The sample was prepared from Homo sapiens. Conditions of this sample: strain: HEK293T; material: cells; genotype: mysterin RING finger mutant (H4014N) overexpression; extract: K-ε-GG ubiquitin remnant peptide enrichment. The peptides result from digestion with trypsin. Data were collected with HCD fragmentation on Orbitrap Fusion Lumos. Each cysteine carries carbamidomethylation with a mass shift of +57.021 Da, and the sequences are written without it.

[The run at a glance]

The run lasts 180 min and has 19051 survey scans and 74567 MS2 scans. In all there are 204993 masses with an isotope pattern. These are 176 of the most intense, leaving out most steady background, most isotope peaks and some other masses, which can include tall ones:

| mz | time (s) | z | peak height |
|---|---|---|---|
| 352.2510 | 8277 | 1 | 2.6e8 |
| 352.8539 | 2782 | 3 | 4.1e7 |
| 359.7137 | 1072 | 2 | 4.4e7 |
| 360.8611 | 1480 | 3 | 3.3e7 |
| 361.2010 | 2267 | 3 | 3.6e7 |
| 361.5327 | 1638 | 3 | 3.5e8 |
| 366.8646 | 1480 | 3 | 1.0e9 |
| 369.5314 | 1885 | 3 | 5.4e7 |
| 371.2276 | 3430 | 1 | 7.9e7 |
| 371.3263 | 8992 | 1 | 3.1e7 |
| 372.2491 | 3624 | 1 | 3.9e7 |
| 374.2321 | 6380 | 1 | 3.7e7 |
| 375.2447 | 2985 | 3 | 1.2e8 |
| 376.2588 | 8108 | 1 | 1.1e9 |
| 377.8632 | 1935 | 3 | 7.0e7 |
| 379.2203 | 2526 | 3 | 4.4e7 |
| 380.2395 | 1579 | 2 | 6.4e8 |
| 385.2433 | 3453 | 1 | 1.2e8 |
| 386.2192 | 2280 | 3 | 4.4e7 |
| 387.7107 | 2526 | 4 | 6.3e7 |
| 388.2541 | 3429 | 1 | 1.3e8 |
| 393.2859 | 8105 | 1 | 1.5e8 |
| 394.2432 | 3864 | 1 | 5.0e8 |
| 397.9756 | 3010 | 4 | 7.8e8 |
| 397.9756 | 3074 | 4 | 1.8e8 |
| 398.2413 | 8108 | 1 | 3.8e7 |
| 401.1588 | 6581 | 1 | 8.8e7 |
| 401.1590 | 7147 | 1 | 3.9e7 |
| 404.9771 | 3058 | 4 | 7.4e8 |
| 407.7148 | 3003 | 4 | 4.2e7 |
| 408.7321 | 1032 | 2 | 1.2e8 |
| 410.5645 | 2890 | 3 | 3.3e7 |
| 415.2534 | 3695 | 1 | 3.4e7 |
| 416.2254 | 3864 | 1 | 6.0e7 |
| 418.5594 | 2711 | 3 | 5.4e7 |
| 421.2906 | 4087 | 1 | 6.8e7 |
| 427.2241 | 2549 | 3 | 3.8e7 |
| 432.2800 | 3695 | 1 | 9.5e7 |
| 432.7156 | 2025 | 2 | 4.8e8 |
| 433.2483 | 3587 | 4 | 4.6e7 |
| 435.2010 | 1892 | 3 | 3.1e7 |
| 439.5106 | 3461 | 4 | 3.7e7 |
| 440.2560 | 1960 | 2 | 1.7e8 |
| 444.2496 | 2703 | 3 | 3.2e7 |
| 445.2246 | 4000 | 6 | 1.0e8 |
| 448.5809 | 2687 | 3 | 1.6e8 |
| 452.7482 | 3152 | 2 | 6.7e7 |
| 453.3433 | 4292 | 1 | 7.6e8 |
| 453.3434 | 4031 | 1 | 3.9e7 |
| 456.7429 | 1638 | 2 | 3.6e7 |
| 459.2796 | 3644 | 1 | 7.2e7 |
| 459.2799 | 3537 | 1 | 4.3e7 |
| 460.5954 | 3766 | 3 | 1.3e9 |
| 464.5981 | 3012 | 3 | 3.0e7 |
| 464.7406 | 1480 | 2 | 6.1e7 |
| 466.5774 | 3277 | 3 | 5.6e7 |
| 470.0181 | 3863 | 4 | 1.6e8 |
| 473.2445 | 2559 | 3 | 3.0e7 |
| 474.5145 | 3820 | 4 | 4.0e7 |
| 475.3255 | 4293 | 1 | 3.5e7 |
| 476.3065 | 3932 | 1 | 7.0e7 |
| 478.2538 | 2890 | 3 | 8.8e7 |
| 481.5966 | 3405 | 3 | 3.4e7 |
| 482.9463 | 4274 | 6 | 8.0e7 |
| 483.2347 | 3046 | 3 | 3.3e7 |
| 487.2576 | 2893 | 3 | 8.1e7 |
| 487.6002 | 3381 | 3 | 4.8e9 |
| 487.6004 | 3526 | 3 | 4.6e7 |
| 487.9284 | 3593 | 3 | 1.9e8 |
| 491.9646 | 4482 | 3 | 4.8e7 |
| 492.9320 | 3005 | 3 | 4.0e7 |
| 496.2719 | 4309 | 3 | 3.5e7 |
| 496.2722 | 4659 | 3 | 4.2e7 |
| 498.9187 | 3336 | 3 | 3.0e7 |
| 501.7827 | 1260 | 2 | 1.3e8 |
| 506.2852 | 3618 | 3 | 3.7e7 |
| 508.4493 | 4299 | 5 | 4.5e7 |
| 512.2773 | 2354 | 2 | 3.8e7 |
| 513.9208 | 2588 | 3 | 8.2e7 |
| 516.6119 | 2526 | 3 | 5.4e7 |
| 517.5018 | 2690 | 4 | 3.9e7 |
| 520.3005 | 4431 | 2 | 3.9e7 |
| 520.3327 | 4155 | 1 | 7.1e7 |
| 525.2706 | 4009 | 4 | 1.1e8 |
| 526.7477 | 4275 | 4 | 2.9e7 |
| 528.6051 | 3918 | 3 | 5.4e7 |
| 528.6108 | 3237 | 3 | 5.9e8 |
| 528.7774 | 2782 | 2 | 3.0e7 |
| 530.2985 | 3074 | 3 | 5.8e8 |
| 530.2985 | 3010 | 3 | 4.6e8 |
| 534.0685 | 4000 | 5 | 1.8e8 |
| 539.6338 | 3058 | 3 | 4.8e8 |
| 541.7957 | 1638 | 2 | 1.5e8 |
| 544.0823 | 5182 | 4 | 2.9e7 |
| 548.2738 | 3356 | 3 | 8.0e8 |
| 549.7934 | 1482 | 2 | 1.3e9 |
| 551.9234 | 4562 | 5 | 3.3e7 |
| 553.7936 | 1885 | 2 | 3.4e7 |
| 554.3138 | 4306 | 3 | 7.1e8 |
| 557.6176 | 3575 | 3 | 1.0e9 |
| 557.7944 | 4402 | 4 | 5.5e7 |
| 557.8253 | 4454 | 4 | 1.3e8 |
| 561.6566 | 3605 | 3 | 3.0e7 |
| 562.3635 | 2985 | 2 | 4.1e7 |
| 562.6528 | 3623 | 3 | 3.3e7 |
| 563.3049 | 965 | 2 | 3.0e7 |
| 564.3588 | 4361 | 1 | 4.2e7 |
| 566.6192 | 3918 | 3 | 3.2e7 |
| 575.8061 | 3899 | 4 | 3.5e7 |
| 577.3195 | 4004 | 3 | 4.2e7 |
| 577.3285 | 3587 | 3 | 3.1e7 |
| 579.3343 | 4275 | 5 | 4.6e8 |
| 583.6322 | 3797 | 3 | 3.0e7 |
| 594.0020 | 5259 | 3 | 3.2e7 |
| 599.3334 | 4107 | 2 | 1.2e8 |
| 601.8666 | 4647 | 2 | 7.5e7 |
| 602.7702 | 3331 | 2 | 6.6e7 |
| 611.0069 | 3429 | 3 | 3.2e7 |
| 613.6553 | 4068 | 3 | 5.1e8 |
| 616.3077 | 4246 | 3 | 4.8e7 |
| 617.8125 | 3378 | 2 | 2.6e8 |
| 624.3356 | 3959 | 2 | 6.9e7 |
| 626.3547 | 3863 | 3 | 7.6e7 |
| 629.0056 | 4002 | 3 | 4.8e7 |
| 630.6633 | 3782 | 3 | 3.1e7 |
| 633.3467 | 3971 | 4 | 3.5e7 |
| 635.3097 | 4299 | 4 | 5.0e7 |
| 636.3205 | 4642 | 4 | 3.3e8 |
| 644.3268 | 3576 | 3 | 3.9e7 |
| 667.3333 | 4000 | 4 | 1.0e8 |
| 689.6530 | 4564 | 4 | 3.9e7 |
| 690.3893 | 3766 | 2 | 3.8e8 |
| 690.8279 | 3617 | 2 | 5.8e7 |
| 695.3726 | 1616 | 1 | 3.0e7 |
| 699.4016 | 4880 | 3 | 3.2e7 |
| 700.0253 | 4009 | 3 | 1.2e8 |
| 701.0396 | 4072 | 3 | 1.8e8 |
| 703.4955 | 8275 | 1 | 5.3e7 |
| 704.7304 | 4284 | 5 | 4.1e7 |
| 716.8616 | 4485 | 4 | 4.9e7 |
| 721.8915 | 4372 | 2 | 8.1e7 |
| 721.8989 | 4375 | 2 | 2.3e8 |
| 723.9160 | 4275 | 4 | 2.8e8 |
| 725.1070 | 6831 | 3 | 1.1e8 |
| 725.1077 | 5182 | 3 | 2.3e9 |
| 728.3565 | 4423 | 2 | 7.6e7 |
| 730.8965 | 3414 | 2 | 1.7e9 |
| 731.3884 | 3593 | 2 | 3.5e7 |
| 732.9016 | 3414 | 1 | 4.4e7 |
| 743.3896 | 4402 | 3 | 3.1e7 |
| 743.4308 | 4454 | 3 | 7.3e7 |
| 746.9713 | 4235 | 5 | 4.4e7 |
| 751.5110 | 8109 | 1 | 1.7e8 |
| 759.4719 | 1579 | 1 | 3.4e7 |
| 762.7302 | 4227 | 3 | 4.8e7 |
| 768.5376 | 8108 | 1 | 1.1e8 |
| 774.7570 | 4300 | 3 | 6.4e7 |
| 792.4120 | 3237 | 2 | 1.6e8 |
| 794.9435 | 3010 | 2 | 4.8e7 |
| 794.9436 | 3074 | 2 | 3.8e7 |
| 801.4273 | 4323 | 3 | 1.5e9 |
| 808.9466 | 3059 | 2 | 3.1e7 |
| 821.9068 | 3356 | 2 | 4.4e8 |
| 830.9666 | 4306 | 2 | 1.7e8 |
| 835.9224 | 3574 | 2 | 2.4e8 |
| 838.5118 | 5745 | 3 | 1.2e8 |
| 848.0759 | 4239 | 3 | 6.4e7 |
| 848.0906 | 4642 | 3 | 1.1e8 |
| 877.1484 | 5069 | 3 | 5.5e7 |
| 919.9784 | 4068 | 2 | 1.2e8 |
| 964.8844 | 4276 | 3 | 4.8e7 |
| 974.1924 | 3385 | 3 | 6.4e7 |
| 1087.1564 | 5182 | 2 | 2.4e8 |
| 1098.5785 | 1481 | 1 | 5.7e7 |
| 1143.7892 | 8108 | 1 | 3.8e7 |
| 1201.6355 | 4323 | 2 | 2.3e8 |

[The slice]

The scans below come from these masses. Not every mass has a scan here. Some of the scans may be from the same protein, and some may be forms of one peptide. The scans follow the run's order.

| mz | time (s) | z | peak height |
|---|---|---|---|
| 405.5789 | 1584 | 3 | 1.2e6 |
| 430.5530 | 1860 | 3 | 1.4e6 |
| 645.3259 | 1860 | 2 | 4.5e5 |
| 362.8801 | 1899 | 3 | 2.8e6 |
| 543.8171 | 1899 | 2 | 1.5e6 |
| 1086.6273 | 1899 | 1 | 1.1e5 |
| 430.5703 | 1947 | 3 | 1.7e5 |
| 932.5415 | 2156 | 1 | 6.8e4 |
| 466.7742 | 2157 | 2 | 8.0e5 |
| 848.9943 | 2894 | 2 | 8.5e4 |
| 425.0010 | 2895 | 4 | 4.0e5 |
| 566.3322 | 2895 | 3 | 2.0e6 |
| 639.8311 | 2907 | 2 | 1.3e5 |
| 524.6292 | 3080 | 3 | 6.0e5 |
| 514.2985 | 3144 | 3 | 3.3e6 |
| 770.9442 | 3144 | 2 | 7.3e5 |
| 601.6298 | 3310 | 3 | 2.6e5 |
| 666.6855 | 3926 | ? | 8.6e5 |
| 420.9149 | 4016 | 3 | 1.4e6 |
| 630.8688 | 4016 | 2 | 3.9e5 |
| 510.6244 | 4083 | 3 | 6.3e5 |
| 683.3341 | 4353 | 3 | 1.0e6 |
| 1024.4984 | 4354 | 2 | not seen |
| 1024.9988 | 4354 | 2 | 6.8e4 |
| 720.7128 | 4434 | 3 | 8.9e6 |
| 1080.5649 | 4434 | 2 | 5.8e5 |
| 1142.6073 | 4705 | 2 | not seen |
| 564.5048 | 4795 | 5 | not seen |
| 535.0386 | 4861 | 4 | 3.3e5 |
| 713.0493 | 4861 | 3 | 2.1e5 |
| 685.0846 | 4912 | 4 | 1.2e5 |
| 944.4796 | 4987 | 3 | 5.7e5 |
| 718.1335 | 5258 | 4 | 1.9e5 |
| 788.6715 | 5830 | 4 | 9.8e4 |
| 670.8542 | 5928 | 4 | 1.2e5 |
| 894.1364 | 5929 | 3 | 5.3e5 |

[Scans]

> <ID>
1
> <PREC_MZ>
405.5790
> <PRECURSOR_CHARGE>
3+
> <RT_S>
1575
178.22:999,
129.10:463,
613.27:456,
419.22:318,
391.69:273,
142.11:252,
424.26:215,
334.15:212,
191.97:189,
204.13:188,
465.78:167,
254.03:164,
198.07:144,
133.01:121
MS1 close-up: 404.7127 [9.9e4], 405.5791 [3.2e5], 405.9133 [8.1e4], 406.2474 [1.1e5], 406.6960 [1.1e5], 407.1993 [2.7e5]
Peaks accounted for:
- 204.13: y2 +GK
- 419.22: y4 +SQ
- 129.10: y1-H2O
- 424.26: b4-NH3
Proposed sequence: KLAQLK(gg)SQGK
Est. probability: 0.55
Other contenders: other (0.45)
Protein: Alanine--tRNA ligase, cytoplasmic (AARS1, P49588), if the peptide is right

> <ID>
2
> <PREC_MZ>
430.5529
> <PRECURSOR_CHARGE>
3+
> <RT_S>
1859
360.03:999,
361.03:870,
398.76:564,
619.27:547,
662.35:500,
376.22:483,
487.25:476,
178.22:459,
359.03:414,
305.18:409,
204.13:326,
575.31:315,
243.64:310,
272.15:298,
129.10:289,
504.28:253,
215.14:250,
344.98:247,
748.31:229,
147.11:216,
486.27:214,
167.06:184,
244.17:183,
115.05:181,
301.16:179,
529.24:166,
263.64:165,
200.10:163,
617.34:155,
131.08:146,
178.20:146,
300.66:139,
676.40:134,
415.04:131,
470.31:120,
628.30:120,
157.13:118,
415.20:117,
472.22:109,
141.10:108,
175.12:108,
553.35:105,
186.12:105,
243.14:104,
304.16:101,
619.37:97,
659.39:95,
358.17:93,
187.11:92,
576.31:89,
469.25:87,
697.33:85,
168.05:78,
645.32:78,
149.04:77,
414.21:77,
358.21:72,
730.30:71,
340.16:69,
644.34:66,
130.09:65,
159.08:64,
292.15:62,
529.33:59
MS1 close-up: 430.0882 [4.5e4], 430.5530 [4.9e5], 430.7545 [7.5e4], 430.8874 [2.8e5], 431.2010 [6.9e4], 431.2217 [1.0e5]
Peaks accounted for:
- 147.11: y1 +K
- 204.13: y2 +G
- 305.18: y3 +T
- 376.22: y4 +A
- 504.28: y5 +Q
- 575.31: y6 +A
- 662.35: y7 +S
- 115.05: b2 +GG
- 414.21: b4 +GK(gg)
- 529.24: b5 +D
- 628.30: b6 +V
- 358.17: b7++ +S
- 129.10: y1-H2O
- 130.09: y1-NH3
- 186.12: y2-H2O
- 187.11: y2-NH3
- 486.27: y5-H2O
- 487.25: y5-NH3
- 243.64: y5-H2O++
- 644.34: y7-H2O
- 645.32: y7-NH3
- 697.33: b7-H2O
- 415.20: internal-GK(gg)D
- 472.22: internal-GGK(gg)D
Proposed sequence: GGGK(gg)DVSAQATGK
Est. probability: 0.99
Protein: Alanine--tRNA ligase, cytoplasmic (AARS1, P49588)

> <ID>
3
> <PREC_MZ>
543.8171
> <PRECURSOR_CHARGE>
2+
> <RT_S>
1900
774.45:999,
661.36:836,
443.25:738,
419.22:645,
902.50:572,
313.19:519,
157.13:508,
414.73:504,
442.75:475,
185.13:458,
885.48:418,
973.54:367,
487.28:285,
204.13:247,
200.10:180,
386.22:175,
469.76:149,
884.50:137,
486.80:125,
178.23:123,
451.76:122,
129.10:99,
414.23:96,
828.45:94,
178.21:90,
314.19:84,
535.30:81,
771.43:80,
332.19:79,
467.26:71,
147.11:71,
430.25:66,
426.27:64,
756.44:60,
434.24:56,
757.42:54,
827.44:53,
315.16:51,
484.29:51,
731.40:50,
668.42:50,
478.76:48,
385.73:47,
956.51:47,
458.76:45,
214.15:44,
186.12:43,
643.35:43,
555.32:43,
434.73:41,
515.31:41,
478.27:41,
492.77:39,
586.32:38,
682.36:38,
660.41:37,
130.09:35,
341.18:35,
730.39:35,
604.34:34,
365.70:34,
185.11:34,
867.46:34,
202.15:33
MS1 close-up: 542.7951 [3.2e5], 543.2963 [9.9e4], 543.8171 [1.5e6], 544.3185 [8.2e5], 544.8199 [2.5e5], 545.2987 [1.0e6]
Peaks accounted for:
- 147.11: y1 +K
- 204.13: y2 +G
- 332.19: y3 +Q
- 419.22: y4 +S
- 661.36: y5 +K(gg)
- 774.45: y6 +L
- 902.50: y7 +Q
- 451.76: y7++
- 973.54: y8 +A
- 487.28: y8++
- 185.13: b2 +LA
- 313.19: b3 +Q
- 426.27: b4 +L
- 668.42: b5 +K(gg)
- 129.10: y1-H2O
- 130.09: y1-NH3
- 186.12: y2-H2O
- 315.16: y3-NH3
- 643.35: y5-H2O
- 756.44: y6-H2O
- 757.42: y6-NH3
- 884.50: y7-H2O
- 885.48: y7-NH3
- 442.75: y7-H2O++
- 443.25: y7-NH3++
- 956.51: y8-NH3
- 478.27: y8-H2O++
- 478.76: y8-NH3++
- 157.13: a2
- 535.30: precursor-NH3++
- 200.10: internal-AQ
- 484.29: internal-QLK(gg)
- 555.32: internal-AQLK(gg)
Proposed sequence: LAQLK(gg)SQGK
Est. probability: 0.99
Protein: Alanine--tRNA ligase, cytoplasmic (AARS1, P49588)

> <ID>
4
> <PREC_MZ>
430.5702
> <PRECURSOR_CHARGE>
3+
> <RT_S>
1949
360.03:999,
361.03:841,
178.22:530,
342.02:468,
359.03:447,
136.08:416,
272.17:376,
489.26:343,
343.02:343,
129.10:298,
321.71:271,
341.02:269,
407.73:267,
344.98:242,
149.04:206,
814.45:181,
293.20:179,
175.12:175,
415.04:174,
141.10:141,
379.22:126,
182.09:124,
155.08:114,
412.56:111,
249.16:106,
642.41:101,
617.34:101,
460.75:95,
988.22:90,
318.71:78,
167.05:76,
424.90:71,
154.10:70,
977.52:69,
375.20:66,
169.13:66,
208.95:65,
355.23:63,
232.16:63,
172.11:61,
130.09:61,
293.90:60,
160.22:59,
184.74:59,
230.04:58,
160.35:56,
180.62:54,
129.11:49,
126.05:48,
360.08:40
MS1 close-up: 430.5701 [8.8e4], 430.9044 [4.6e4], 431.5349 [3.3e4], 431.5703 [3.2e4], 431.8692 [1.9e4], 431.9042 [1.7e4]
Peaks accounted for:
- 175.12: y1 +R
- 272.17: y2 +P
- 642.41: y4 +K(gg)K
- 321.71: y4++
- 379.22: y5++ +D
- 814.45: y6 +G
- 407.73: y6++
- 977.52: y7 +Y
- 489.26: y7++
- 182.09: b2-H2O
- 172.11: a2
- 424.90: precursor-NH3+++
- 136.08: imm. Y
Proposed sequence: QALYGDK(gg)KPR
Est. probability: 0.70
Other contenders: QALYGDKK(gg)PR (0.30)
The peaks do not settle the modification site.
Protein: Regulation of nuclear pre-mRNA domain-containing protein 1A (RPRD1A, Q96P16)

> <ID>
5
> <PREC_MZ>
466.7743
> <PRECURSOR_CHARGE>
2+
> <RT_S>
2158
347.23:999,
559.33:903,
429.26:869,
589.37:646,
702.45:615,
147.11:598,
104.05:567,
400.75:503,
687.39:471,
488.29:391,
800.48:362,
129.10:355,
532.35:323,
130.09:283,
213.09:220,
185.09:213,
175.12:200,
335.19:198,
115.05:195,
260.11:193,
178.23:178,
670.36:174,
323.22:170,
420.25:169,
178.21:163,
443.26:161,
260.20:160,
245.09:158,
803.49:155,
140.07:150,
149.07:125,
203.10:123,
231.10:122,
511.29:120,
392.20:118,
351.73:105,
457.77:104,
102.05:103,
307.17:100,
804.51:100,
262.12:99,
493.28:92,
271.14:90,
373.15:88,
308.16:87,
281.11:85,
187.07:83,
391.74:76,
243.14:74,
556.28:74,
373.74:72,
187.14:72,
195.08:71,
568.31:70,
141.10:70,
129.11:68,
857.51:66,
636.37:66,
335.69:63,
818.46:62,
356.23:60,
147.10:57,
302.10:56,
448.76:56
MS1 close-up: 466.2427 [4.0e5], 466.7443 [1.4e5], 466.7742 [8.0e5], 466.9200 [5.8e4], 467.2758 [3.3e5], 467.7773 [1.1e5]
Peaks accounted for:
- 147.11: y1 +K
- 260.20: y2 +L
- 347.23: y3 +S
- 589.37: y4 +K(gg)
- 702.45: y5 +L
- 351.73: y5++
- 803.49: y6 +T
- 231.10: b2 +ET
- 129.10: y1-H2O
- 130.09: y1-NH3
- 213.09: b2-H2O
- 568.31: b4-H2O
- 102.05: a1
- 203.10: a2
- 457.77: precursor-H2O++
- 443.26: internal-LK(gg)S
Proposed sequence: ETLK(gg)SLK
Est. probability: 0.99
Protein: Alanine--tRNA ligase, cytoplasmic (AARS1, P49588)

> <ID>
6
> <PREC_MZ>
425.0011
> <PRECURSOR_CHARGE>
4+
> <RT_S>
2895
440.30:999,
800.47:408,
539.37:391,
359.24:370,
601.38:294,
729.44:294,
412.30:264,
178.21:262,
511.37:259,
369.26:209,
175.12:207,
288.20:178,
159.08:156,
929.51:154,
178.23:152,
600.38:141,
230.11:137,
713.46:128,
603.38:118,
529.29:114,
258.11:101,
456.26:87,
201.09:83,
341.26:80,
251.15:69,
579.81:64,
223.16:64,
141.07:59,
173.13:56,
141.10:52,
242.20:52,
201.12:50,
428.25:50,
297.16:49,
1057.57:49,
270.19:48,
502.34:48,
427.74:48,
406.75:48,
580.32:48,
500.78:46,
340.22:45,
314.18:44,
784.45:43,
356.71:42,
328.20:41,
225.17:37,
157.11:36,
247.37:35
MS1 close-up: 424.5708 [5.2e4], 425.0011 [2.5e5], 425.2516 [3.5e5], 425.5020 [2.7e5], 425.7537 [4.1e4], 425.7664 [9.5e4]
Peaks accounted for:
- 175.12: y1 +R
- 288.20: y2 +L
- 359.24: y3 +A
- 601.38: y4 +K(gg)
- 729.44: y5 +Q
- 800.47: y6 +A
- 929.51: y7 +E
- 500.78: y8++ +A
- 1057.57: y9 +G
- 529.29: y9++
- 579.81: y10++ +T
- 270.19: b2 +RI
- 369.26: b3 +V
- 440.30: b4 +A
- 539.37: b5 +V
- 157.11: y1-H2O
- 356.71: y5-NH3++
- 456.26: y7-H2O++
- 340.22: b7-H2O++
- 242.20: a2
- 341.26: a3
- 412.30: a4
- 511.37: a5
- 141.07: internal-TG-H2O
- 159.08: internal-TG
- 173.13: internal-VT-CO
- 201.09: internal-AE
- 201.12: internal-VT
- 230.11: internal-TGA
- 258.11: internal-GAE
- 314.18: internal-K(gg)A
Proposed sequence: RIVAVTGAEAQK(gg)ALR
Est. probability: 0.99
Protein: Alanine--tRNA ligase, cytoplasmic (AARS1, P49588)

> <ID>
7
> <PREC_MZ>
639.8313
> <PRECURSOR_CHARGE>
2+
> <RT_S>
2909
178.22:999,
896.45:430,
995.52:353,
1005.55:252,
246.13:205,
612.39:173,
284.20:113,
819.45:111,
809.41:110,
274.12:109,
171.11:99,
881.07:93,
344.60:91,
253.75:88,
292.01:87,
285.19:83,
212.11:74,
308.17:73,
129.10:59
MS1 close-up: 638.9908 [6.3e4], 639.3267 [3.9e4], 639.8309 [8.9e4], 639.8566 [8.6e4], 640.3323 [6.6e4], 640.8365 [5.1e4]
Peaks accounted for:
- 819.45: y6
- 1005.55: y8 +SV
- 274.12: b2 +CL
- 129.10: y1-H2O
- 246.13: a2
Proposed sequence: CLSVMEAK(gg)VK
Est. probability: 0.60
Other contenders: other (0.40)
Protein: Alanine--tRNA ligase, cytoplasmic (AARS1, P49588), if the peptide is right

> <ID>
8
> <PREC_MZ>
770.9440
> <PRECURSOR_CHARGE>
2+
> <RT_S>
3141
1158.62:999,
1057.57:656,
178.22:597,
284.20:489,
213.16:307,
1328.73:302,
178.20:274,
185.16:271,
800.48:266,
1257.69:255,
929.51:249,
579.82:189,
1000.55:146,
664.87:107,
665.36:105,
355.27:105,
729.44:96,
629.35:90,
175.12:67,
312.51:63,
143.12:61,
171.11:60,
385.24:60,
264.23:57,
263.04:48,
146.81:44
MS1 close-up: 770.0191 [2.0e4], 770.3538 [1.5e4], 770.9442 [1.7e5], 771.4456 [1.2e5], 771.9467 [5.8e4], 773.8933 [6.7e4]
Compared with scan 6, this peptide measures about 156.10 Da lighter. Recurring here: scan 6's y1, y5, y6, y7, y9 and y10++. Shifted by that mass: scan 6's b3 to 213.16 (b2 here), b4 to 284.20 (b3 here).
Peaks accounted for:
- 175.12: y1 +R
- 729.44: y5
- 800.48: y6 +A
- 929.51: y7 +E
- 1000.55: y8 +A
- 1057.57: y9 +G
- 1158.62: y10 +T
- 579.82: y10++
- 1257.69: y11 +V
- 629.35: y11++
- 1328.73: y12 +A
- 664.87: y12++
- 213.16: b2 +IV
- 284.20: b3 +A
- 185.16: a2
- 143.12: internal-VA-CO
- 171.11: internal-VA
Proposed sequence: IVAVTGAEAQK(gg)ALR
Est. probability: 0.99
Protein: Alanine--tRNA ligase, cytoplasmic (AARS1, P49588)

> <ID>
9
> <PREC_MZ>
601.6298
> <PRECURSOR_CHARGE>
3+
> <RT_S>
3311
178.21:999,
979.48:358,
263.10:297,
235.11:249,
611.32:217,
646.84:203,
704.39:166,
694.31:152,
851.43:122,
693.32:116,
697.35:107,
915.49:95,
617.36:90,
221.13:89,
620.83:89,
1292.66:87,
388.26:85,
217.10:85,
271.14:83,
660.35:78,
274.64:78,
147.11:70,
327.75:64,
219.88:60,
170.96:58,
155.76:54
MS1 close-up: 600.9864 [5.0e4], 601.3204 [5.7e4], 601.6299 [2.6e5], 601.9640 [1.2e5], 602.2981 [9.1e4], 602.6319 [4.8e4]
Peaks accounted for:
- 147.11: y1 +K
- 388.26: y3 +QI
- 617.36: y5 +TQ
- 704.39: y6 +S
- 851.43: y7 +M(ox)
- 979.48: y9 +GA
- 611.32: y10++ +K(gg)
- 1292.66: y11 +A
- 646.84: y11++
- 697.35: y12++ +T
- 263.10: b2 +FD
- 915.49: y9-CH4SO
- 235.11: a2
Proposed sequence: FDFTAK(gg)GAM(ox)STQQIK
Est. probability: 0.99
Protein: Alanine--tRNA ligase, cytoplasmic (AARS1, P49588)

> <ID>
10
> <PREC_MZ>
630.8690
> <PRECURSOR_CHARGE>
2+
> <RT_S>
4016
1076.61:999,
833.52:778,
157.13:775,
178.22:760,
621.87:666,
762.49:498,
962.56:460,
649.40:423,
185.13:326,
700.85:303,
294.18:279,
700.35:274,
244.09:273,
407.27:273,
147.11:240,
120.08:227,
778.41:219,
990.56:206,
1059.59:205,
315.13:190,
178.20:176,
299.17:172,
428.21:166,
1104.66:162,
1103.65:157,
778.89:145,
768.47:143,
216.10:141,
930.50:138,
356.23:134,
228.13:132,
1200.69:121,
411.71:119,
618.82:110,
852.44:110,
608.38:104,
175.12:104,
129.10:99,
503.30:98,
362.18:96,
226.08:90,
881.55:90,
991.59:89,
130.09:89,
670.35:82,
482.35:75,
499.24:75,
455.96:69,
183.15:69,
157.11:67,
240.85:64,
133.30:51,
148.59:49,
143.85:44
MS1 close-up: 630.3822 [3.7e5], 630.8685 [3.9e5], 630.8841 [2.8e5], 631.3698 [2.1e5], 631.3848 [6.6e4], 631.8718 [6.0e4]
Peaks accounted for:
- 147.11: y1 +K
- 294.18: y2 +F
- 407.27: y3 +L
- 649.40: y4 +K(gg)
- 762.49: y5 +L
- 833.52: y6 +A
- 962.56: y7 +E
- 1076.61: y8 +N
- 185.13: b2 +AL
- 299.17: b3 +N
- 428.21: b4 +E
- 129.10: y1-H2O
- 130.09: y1-NH3
- 1059.59: y8-NH3
- 157.13: a2
- 621.87: precursor-H2O++
- 216.10: internal-NE-CO
- 226.08: internal-NE-H2O
- 228.13: internal-LN
- 244.09: internal-NE
- 315.13: internal-NEA
- 356.23: internal-LK(gg)
- 120.08: imm. F
Proposed sequence: ALNEALK(gg)LFK
Est. probability: 0.99
Protein: Alanine--tRNA ligase, cytoplasmic (AARS1, P49588)

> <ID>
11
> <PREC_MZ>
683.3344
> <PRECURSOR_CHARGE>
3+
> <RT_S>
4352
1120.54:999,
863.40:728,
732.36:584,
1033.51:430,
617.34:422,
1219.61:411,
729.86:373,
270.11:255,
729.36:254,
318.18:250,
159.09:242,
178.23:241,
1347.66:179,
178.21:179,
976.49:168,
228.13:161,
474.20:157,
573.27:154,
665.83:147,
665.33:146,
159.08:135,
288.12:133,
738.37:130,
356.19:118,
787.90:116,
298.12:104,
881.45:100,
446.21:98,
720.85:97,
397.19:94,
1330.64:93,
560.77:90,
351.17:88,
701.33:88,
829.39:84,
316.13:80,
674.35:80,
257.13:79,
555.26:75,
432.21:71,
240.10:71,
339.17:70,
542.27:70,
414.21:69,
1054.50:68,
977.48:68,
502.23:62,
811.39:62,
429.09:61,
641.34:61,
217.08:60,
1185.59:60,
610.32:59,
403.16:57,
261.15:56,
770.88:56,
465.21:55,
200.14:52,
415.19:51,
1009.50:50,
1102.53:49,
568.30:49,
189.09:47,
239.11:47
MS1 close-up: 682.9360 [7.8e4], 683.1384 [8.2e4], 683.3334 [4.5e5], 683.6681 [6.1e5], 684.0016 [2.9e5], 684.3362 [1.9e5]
Peaks accounted for:
- 261.15: y3 +GGK
- 318.18: y4 +G
- 617.34: y6 +GK(gg)
- 732.36: y7 +D
- 863.40: y8 +M
- 432.21: y8++
- 976.49: y9 +L
- 1033.51: y10 +G
- 1120.54: y11 +S
- 560.77: y11++
- 1219.61: y12 +V
- 610.32: y12++
- 1347.66: y13 +Q
- 674.35: y13++
- 738.37: y14++ +Q
- 787.90: y15++ +V
- 159.08: b2 +AS
- 288.12: b3 +E
- 474.20: b4 +W
- 573.27: b5 +V
- 701.33: b6 +Q
- 829.39: b7 +Q
- 1185.59: b11
- 1102.53: y11-H2O
- 1330.64: y13-NH3
- 665.33: y13-H2O++
- 665.83: y13-NH3++
- 729.36: y14-H2O++
- 729.86: y14-NH3++
- 270.11: b3-H2O
- 555.26: b5-H2O
- 811.39: b7-H2O
- 1054.50: b10-H2O
- 446.21: a4
- 189.09: internal-SE-CO
- 200.14: internal-VQ-CO
- 217.08: internal-SE
- 228.13: internal-VQ
- 257.13: internal-QQ
- 298.12: internal-EW-H2O
- 316.13: internal-EW
- 356.19: internal-VQQ
- 403.16: internal-SEW
- 414.21: internal-WVQ
- 415.19: internal-DGK(gg)
- 502.23: internal-SEWV
- 542.27: internal-WVQQ
- 159.09: imm. W
Proposed sequence: ASEWVQQVSGLMDGK(gg)GGGK
Est. probability: 0.99
Protein: Alanine--tRNA ligase, cytoplasmic (AARS1, P49588)

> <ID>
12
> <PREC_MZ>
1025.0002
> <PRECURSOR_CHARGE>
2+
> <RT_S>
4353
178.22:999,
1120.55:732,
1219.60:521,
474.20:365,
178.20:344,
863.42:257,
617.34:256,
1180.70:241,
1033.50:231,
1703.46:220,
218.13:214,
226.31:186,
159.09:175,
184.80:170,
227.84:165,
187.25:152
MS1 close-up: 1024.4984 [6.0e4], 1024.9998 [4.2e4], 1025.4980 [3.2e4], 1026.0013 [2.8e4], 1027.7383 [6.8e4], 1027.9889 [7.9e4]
Peaks accounted for:
- 617.34: y6
- 863.42: y8 +MD
- 1033.50: y10 +GL
- 1120.55: y11 +S
- 1219.60: y12 +V
- 474.20: b4
- 159.09: imm. W
Proposed sequence: ASEWVQQVSGLMDGK(gg)GGGK with an M+1 precursor
Est. probability: 0.80
Other contenders: ASEWVQQVSGLMDGKGGGK(gg) with an M+1 precursor (0.10)
The peaks do not settle the modification site.
Protein: Alanine--tRNA ligase, cytoplasmic (AARS1, P49588)

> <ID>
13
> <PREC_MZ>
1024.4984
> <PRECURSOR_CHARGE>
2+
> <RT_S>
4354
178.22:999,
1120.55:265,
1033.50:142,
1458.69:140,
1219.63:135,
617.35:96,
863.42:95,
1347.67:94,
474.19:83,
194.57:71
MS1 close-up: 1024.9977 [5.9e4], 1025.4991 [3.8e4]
The same neutral mass as scan 11, in a different charge state and at about the same time. Recurring here: that scan's b4, y6, y8, y10, y11, y12 and y13.
Peaks accounted for:
- 617.35: y6
- 863.42: y8 +MD
- 1033.50: y10 +GL
- 1120.55: y11 +S
- 1219.63: y12 +V
- 1347.67: y13 +Q
- 474.19: b4
- 1458.69: y14-NH3
Proposed sequence: ASEWVQQVSGLMDGK(gg)GGGK
Est. probability: 0.90
Protein: Alanine--tRNA ligase, cytoplasmic (AARS1, P49588)

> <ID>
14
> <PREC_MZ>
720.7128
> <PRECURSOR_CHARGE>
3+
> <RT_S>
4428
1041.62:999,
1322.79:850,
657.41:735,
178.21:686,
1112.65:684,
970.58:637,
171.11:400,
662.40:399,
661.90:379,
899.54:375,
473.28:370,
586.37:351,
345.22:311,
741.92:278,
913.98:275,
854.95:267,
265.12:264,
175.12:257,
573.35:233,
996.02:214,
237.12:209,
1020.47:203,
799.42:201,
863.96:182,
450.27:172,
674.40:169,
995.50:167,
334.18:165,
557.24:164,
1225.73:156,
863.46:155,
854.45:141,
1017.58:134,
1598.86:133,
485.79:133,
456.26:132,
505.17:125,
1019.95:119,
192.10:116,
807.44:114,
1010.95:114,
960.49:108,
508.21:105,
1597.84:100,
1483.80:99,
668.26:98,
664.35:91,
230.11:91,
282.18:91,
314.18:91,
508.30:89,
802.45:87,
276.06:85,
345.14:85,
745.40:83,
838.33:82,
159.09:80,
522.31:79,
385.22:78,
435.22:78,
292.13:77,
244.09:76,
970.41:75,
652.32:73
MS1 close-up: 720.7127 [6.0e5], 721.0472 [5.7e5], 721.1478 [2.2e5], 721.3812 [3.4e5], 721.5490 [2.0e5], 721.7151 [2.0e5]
Peaks accounted for:
- 175.12: y1 +R
- 345.22: y3 +GL
- 473.28: y4 +Q
- 586.37: y5 +I
- 657.41: y6 +A
- 899.54: y7 +K(gg)
- 450.27: y7++
- 970.58: y8 +A
- 485.79: y8++
- 1041.62: y9 +A
- 1112.65: y10 +A
- 1225.73: y11 +L
- 1322.79: y12 +P
- 661.90: y12++
- 741.92: y13++ +C
- 1597.84: y14 +D
- 799.42: y14++
- 863.46: y15++ +Q
- 913.98: y16++ +T
- 995.50: y17++ +Y
- 171.11: b2 +AV
- 334.18: b3 +Y
- 435.22: b4 +T
- 456.26: y4-NH3
- 854.45: y15-H2O++
- 854.95: y15-NH3++
- 230.11: internal-TQ
- 237.12: internal-YT-CO
- 244.09: internal-QD
- 265.12: internal-YT
- 276.06: internal-DC
- 314.18: internal-AK(gg)
- 345.14: internal-TQD
- 505.17: internal-TQDC
- 508.21: internal-YTQD
- 662.40: y12++ 13C
- 863.96: y15++ 13C
Proposed sequence: AVYTQDCPLAAAK(gg)AIQGLR
Est. probability: 0.99
Protein: Alanine--tRNA ligase, cytoplasmic (AARS1, P49588)

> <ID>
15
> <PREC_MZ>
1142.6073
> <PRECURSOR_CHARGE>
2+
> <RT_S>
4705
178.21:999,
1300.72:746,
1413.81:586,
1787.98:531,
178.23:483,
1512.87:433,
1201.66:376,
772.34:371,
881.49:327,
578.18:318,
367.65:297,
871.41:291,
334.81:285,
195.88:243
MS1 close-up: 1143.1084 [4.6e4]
Peaks accounted for:
- 1201.66: y10
- 1300.72: y11 +V
- 1413.81: y12 +I
- 1512.87: y13 +V
- 1787.98: y16 +GAF
- 772.34: b8
- 871.41: b9 +V
Proposed sequence: NSSHAGAFVIVTEEAIAK(gg)GIR
Est. probability: 0.90
Protein: Alanine--tRNA ligase, cytoplasmic (AARS1, P49588)

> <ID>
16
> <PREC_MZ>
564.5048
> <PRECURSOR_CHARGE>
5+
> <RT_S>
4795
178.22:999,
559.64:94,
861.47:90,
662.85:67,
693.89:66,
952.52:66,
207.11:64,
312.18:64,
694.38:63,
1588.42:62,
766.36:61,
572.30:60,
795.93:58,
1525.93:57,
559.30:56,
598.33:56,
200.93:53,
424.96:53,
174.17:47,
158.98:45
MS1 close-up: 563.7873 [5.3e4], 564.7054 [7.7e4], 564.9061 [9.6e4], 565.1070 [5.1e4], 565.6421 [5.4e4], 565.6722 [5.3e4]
Peaks accounted for:
- 312.18: y2 +HR
- 861.47: y6
- 572.30: b4
- 693.89: y11-NH3++
Proposed sequence: K(gg)LSELSNSQQSVQTLSLWLIHHR
Est. probability: 0.60
Other contenders: other (0.40)
Protein: Regulation of nuclear pre-mRNA domain-containing protein 1A (RPRD1A, Q96P16) (or a close relative), if the peptide is right

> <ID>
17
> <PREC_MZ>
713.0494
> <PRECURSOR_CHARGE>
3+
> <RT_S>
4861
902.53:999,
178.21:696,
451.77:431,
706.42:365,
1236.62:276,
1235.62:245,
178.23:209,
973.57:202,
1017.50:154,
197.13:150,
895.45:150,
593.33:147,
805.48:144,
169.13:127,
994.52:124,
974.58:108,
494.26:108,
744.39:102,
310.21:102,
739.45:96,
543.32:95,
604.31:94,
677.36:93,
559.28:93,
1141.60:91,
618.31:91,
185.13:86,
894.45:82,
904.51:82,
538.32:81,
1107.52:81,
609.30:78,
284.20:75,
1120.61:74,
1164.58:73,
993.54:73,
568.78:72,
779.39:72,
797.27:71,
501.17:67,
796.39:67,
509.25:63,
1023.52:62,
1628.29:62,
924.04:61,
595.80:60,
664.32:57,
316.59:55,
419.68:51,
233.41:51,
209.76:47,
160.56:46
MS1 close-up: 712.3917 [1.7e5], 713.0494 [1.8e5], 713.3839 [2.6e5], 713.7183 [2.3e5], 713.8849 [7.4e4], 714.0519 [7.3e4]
Peaks accounted for:
- 494.26: y4
- 593.33: y5 +V
- 706.42: y6 +I
- 805.48: y7 +V
- 902.53: y8 +P
- 451.77: y8++
- 973.57: y9 +A
- 559.28: b5
- 1017.50: b8 +TK(gg)D
- 509.25: b8++
- 1164.58: b9 +F
- 1235.62: b10 +A
- 618.31: b10++
- 609.30: b10-H2O++
- 169.13: internal-PV-CO
- 197.13: internal-PV
- 310.21: internal-PVI
- 538.32: internal-PVIVE
- 1236.62: b10 13C
Proposed sequence: KGPEFTK(gg)DFAPVIVEAFK
Est. probability: 0.85
Other contenders: other (0.15)
Protein: Regulation of nuclear pre-mRNA domain-containing protein 1A (RPRD1A, Q96P16)

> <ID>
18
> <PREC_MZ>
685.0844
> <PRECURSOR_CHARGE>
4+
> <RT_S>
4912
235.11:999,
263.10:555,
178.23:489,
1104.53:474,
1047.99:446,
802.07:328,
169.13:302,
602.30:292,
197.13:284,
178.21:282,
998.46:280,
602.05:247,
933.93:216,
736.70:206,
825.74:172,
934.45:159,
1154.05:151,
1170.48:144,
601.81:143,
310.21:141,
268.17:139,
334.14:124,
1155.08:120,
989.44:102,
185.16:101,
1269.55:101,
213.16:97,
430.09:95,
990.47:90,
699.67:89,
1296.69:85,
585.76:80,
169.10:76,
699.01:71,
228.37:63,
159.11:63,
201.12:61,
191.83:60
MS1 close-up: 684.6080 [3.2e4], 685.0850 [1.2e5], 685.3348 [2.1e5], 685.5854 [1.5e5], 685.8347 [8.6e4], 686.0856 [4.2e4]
Peaks accounted for:
- 1170.48: y10
- 585.76: y10++
- 1269.55: y11 +V
- 933.93: y15++
- 998.46: y16++ +E
- 1047.99: y17++ +V
- 1104.53: y18++ +I
- 736.70: y18+++
- 1154.05: y19++ +V
- 802.07: y20+++ +P
- 825.74: y21+++ +A
- 263.10: b2 +DF
- 334.14: b3 +A
- 989.44: y16-H2O++
- 235.11: a2
- 169.10: internal-AP
- 169.13: internal-PV-CO
- 185.16: internal-VI-CO
- 197.13: internal-PV
- 213.16: internal-VI
- 268.17: internal-APV
- 310.21: internal-PVI
Proposed sequence: DFAPVIVEAFK(gg)HVSSETDESCKK
Est. probability: 0.80
Other contenders: other (0.20)
Protein: Regulation of nuclear pre-mRNA domain-containing protein 1A (RPRD1A, Q96P16), if the peptide is right

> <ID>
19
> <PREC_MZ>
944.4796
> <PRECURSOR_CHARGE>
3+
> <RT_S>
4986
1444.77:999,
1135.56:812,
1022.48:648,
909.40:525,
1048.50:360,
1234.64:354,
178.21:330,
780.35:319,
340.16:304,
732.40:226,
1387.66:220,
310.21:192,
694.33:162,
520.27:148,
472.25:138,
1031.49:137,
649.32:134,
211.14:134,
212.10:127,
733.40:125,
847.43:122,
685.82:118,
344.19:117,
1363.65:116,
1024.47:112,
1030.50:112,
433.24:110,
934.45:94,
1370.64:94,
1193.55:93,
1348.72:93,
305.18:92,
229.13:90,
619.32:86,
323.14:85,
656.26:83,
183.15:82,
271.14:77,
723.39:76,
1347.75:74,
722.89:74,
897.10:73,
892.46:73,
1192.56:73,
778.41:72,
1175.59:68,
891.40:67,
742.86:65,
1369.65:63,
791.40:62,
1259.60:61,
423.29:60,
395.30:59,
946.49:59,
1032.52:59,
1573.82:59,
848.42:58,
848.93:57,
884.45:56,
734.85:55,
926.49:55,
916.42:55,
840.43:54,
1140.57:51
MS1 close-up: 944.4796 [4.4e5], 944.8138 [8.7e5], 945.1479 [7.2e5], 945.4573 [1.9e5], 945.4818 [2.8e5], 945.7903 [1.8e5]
Peaks accounted for:
- 305.18: y3 +SAK
- 433.24: y5 +GA
- 520.27: y6 +S
- 649.32: y7 +E
- 780.35: y8 +M
- 909.40: y9 +E
- 1022.48: y10 +L
- 1135.56: y11 +I
- 1234.64: y12 +V
- 1444.77: y14 +PL
- 722.89: y14++
- 892.46: y17++ +PNQ
- 344.19: b2 +TK(gg)
- 472.25: b3 +Q
- 619.32: b4 +F
- 732.40: b5 +I
- 847.43: b6 +D
- 934.45: b7 +S
- 1048.50: b8 +N
- 1259.60: b10 +PN
- 1387.66: b11 +Q
- 694.33: b11++
- 742.86: b12++ +P
- 848.93: b14++ +LV
- 891.40: y9-H2O
- 778.41: y15-NH3++
- 1030.50: b8-H2O
- 1031.49: b8-NH3
- 1369.65: b11-H2O
- 1370.64: b11-NH3
- 685.82: b11-NH3++
- 840.43: b14-NH3++
- 183.15: internal-PL-CO
- 211.14: internal-PL
- 212.10: internal-NP
- 310.21: internal-PLV
- 340.16: internal-PNQ
- 423.29: internal-PLVI
- 723.39: y14++ 13C
Proposed sequence: TK(gg)QFIDSNPNQPLVILEMESGASAK
Est. probability: 0.99
Protein: Alanine--tRNA ligase, cytoplasmic (AARS1, P49588)

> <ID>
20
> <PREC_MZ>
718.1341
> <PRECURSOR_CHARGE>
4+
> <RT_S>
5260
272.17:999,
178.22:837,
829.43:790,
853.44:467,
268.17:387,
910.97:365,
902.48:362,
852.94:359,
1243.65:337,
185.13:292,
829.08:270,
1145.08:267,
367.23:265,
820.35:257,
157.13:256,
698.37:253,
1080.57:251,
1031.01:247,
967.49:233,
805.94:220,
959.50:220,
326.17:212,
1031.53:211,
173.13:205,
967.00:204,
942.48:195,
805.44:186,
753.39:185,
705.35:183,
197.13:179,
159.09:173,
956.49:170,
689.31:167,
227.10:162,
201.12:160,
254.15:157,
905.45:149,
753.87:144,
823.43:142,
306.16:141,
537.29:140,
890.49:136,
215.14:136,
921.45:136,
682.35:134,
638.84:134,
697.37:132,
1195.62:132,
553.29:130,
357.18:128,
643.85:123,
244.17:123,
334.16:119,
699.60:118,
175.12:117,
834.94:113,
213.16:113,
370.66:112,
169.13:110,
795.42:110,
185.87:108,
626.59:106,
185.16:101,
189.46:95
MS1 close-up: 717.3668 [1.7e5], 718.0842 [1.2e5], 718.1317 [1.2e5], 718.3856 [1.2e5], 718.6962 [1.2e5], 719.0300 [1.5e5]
Peaks accounted for:
- 175.12: y1 +R
- 705.35: y6
- 638.84: y10++
- 852.94: y14++
- 902.48: y15++ +V
- 967.00: y16++ +E
- 1080.57: y18++ +VQ
- 1145.08: y19++ +E
- 829.08: y21+++ +PV
- 185.13: b2 +IA
- 254.15: b3-H2O
- 367.23: b4-H2O
- 157.13: a2
- 244.17: a3
- 326.17: internal-PVE
- 357.18: internal-EVQ
- 853.44: y14++ 13C
Proposed sequence: IASLPVEVQEVSLLDK(gg)ITDKESGER
Est. probability: 0.85
Other contenders: other (0.15)
Protein: Regulation of nuclear pre-mRNA domain-containing protein 1A (RPRD1A, Q96P16)

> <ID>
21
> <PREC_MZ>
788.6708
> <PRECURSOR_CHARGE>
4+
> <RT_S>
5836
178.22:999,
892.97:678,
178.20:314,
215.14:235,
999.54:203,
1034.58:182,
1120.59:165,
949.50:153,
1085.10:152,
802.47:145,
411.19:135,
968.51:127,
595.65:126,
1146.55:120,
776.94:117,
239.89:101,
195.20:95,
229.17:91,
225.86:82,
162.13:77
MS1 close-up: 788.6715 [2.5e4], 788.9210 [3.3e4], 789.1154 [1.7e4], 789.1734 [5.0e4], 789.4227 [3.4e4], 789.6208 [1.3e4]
Peaks accounted for:
- 892.97: y13++
- 595.65: y13+++
- 949.50: y14++ +I
- 1034.58: y16++ +AV
- 1085.10: y17++ +T
- 1120.59: y18++ +A
- 411.19: b4-H2O
- 215.14: a2
Proposed sequence: EIADLGEALATAVIPQWQK(gg)DELRETLK
Est. probability: 0.55
Other contenders: EIADLGEALATAVIPQWQKDELRETLK(gg) (0.05); other (0.40)
The peaks do not settle the modification site.
Protein: Alanine--tRNA ligase, cytoplasmic (AARS1, P49588), if the peptide is right

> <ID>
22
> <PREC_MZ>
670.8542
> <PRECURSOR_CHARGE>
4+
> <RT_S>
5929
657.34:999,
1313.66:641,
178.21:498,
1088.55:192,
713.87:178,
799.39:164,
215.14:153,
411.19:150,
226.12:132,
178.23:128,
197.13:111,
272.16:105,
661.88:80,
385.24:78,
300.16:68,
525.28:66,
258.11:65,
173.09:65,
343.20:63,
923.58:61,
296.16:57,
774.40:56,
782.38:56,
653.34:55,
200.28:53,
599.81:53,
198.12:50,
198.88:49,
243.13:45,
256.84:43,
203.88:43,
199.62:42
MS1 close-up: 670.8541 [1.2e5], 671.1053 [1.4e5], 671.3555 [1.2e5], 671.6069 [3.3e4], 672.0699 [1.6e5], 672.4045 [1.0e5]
Peaks accounted for:
- 774.40: y5
- 1088.55: y7 +WQ
- 1313.66: y9 +PQ
- 657.34: y9++
- 713.87: y10++ +I
- 243.13: b2 +EI
- 799.39: b8
- 599.81: y8-H2O++
- 296.16: b3-H2O
- 411.19: b4-H2O
- 215.14: a2
- 173.09: internal-AT
- 198.12: internal-PQ-CO
- 226.12: internal-PQ
- 258.11: internal-GEA
- 272.16: internal-TAV
- 300.16: internal-IAD
- 343.20: internal-ATAV
- 385.24: internal-TAVI
Proposed sequence: EIADLGEALATAVIPQWQK(gg)DELR
Est. probability: 0.90
Protein: Alanine--tRNA ligase, cytoplasmic (AARS1, P49588)

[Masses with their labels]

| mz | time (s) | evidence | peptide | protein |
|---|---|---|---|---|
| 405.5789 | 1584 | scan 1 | KLAQLK(gg)SQGK (uncertain) | AARS1, if the peptide is right |
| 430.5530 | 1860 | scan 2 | GGGK(gg)DVSAQATGK | AARS1 |
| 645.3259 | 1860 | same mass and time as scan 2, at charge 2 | GGGK(gg)DVSAQATGK | AARS1 |
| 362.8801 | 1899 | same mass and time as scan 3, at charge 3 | LAQLK(gg)SQGK | AARS1 |
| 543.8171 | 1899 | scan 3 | LAQLK(gg)SQGK | AARS1 |
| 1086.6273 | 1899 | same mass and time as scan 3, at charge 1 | LAQLK(gg)SQGK | AARS1 |
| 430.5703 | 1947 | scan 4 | QALYGDK(gg)KPR (site uncertain) | RPRD1A |
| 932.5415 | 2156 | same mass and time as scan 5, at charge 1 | ETLK(gg)SLK | AARS1 |
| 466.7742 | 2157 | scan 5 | ETLK(gg)SLK | AARS1 |
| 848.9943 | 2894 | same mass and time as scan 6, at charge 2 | RIVAVTGAEAQK(gg)ALR | AARS1 |
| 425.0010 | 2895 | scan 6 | RIVAVTGAEAQK(gg)ALR | AARS1 |
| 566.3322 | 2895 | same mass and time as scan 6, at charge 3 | RIVAVTGAEAQK(gg)ALR | AARS1 |
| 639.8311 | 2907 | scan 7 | CLSVMEAK(gg)VK (uncertain) | AARS1, if the peptide is right |
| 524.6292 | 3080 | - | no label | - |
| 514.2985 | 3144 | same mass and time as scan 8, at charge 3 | IVAVTGAEAQK(gg)ALR | AARS1 |
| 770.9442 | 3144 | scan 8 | IVAVTGAEAQK(gg)ALR | AARS1 |
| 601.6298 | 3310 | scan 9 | FDFTAK(gg)GAM(ox)STQQIK | AARS1 |
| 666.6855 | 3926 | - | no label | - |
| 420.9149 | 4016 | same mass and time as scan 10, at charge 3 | ALNEALK(gg)LFK | AARS1 |
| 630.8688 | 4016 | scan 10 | ALNEALK(gg)LFK | AARS1 |
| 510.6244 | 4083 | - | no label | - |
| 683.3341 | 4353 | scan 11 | ASEWVQQVSGLMDGK(gg)GGGK | AARS1 |
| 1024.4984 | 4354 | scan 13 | ASEWVQQVSGLMDGK(gg)GGGK | AARS1 |
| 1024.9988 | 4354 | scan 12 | ASEWVQQVSGLMDGK(gg)GGGK with an M+1 precursor (site uncertain) | AARS1 |
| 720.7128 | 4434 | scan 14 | AVYTQDCPLAAAK(gg)AIQGLR | AARS1 |
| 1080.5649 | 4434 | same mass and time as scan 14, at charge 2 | AVYTQDCPLAAAK(gg)AIQGLR | AARS1 |
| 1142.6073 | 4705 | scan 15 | NSSHAGAFVIVTEEAIAK(gg)GIR | AARS1 |
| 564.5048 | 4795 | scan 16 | K(gg)LSELSNSQQSVQTLSLWLIHHR (uncertain) | RPRD1A (or a close relative), if the peptide is right |
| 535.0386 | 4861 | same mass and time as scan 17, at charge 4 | KGPEFTK(gg)DFAPVIVEAFK | RPRD1A |
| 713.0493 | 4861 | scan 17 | KGPEFTK(gg)DFAPVIVEAFK | RPRD1A |
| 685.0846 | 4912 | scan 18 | DFAPVIVEAFK(gg)HVSSETDESCKK (uncertain) | RPRD1A, if the peptide is right |
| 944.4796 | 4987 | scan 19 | TK(gg)QFIDSNPNQPLVILEMESGASAK | AARS1 |
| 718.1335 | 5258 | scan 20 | IASLPVEVQEVSLLDK(gg)ITDKESGER | RPRD1A |
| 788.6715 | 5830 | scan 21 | EIADLGEALATAVIPQWQK(gg)DELRETLK (uncertain) | AARS1, if the peptide is right |
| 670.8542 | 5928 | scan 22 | EIADLGEALATAVIPQWQK(gg)DELR | AARS1 |
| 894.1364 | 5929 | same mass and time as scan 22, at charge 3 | EIADLGEALATAVIPQWQK(gg)DELR | AARS1 |

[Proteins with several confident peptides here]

- Scans 2, 3, 5, 6, 8, 9, 10, 11, 12, 13, 14, 15, 19 and 22: 12 peptides of Alanine--tRNA ligase, cytoplasmic (AARS1, P49588). These scans cover residues 447-455, 636-650, 665-683, 730-765, 794-823, 845-879 and 916-943 of its 968 residues. Scans 1, 7 and 21 may belong here too.
- Scans 4, 17 and 20: 3 peptides of Regulation of nuclear pre-mRNA domain-containing protein 1A (RPRD1A, Q96P16). These scans cover residues 73-90, 127-136 and 187-211 of its 312 residues. Scans 16 and 18 may belong here too.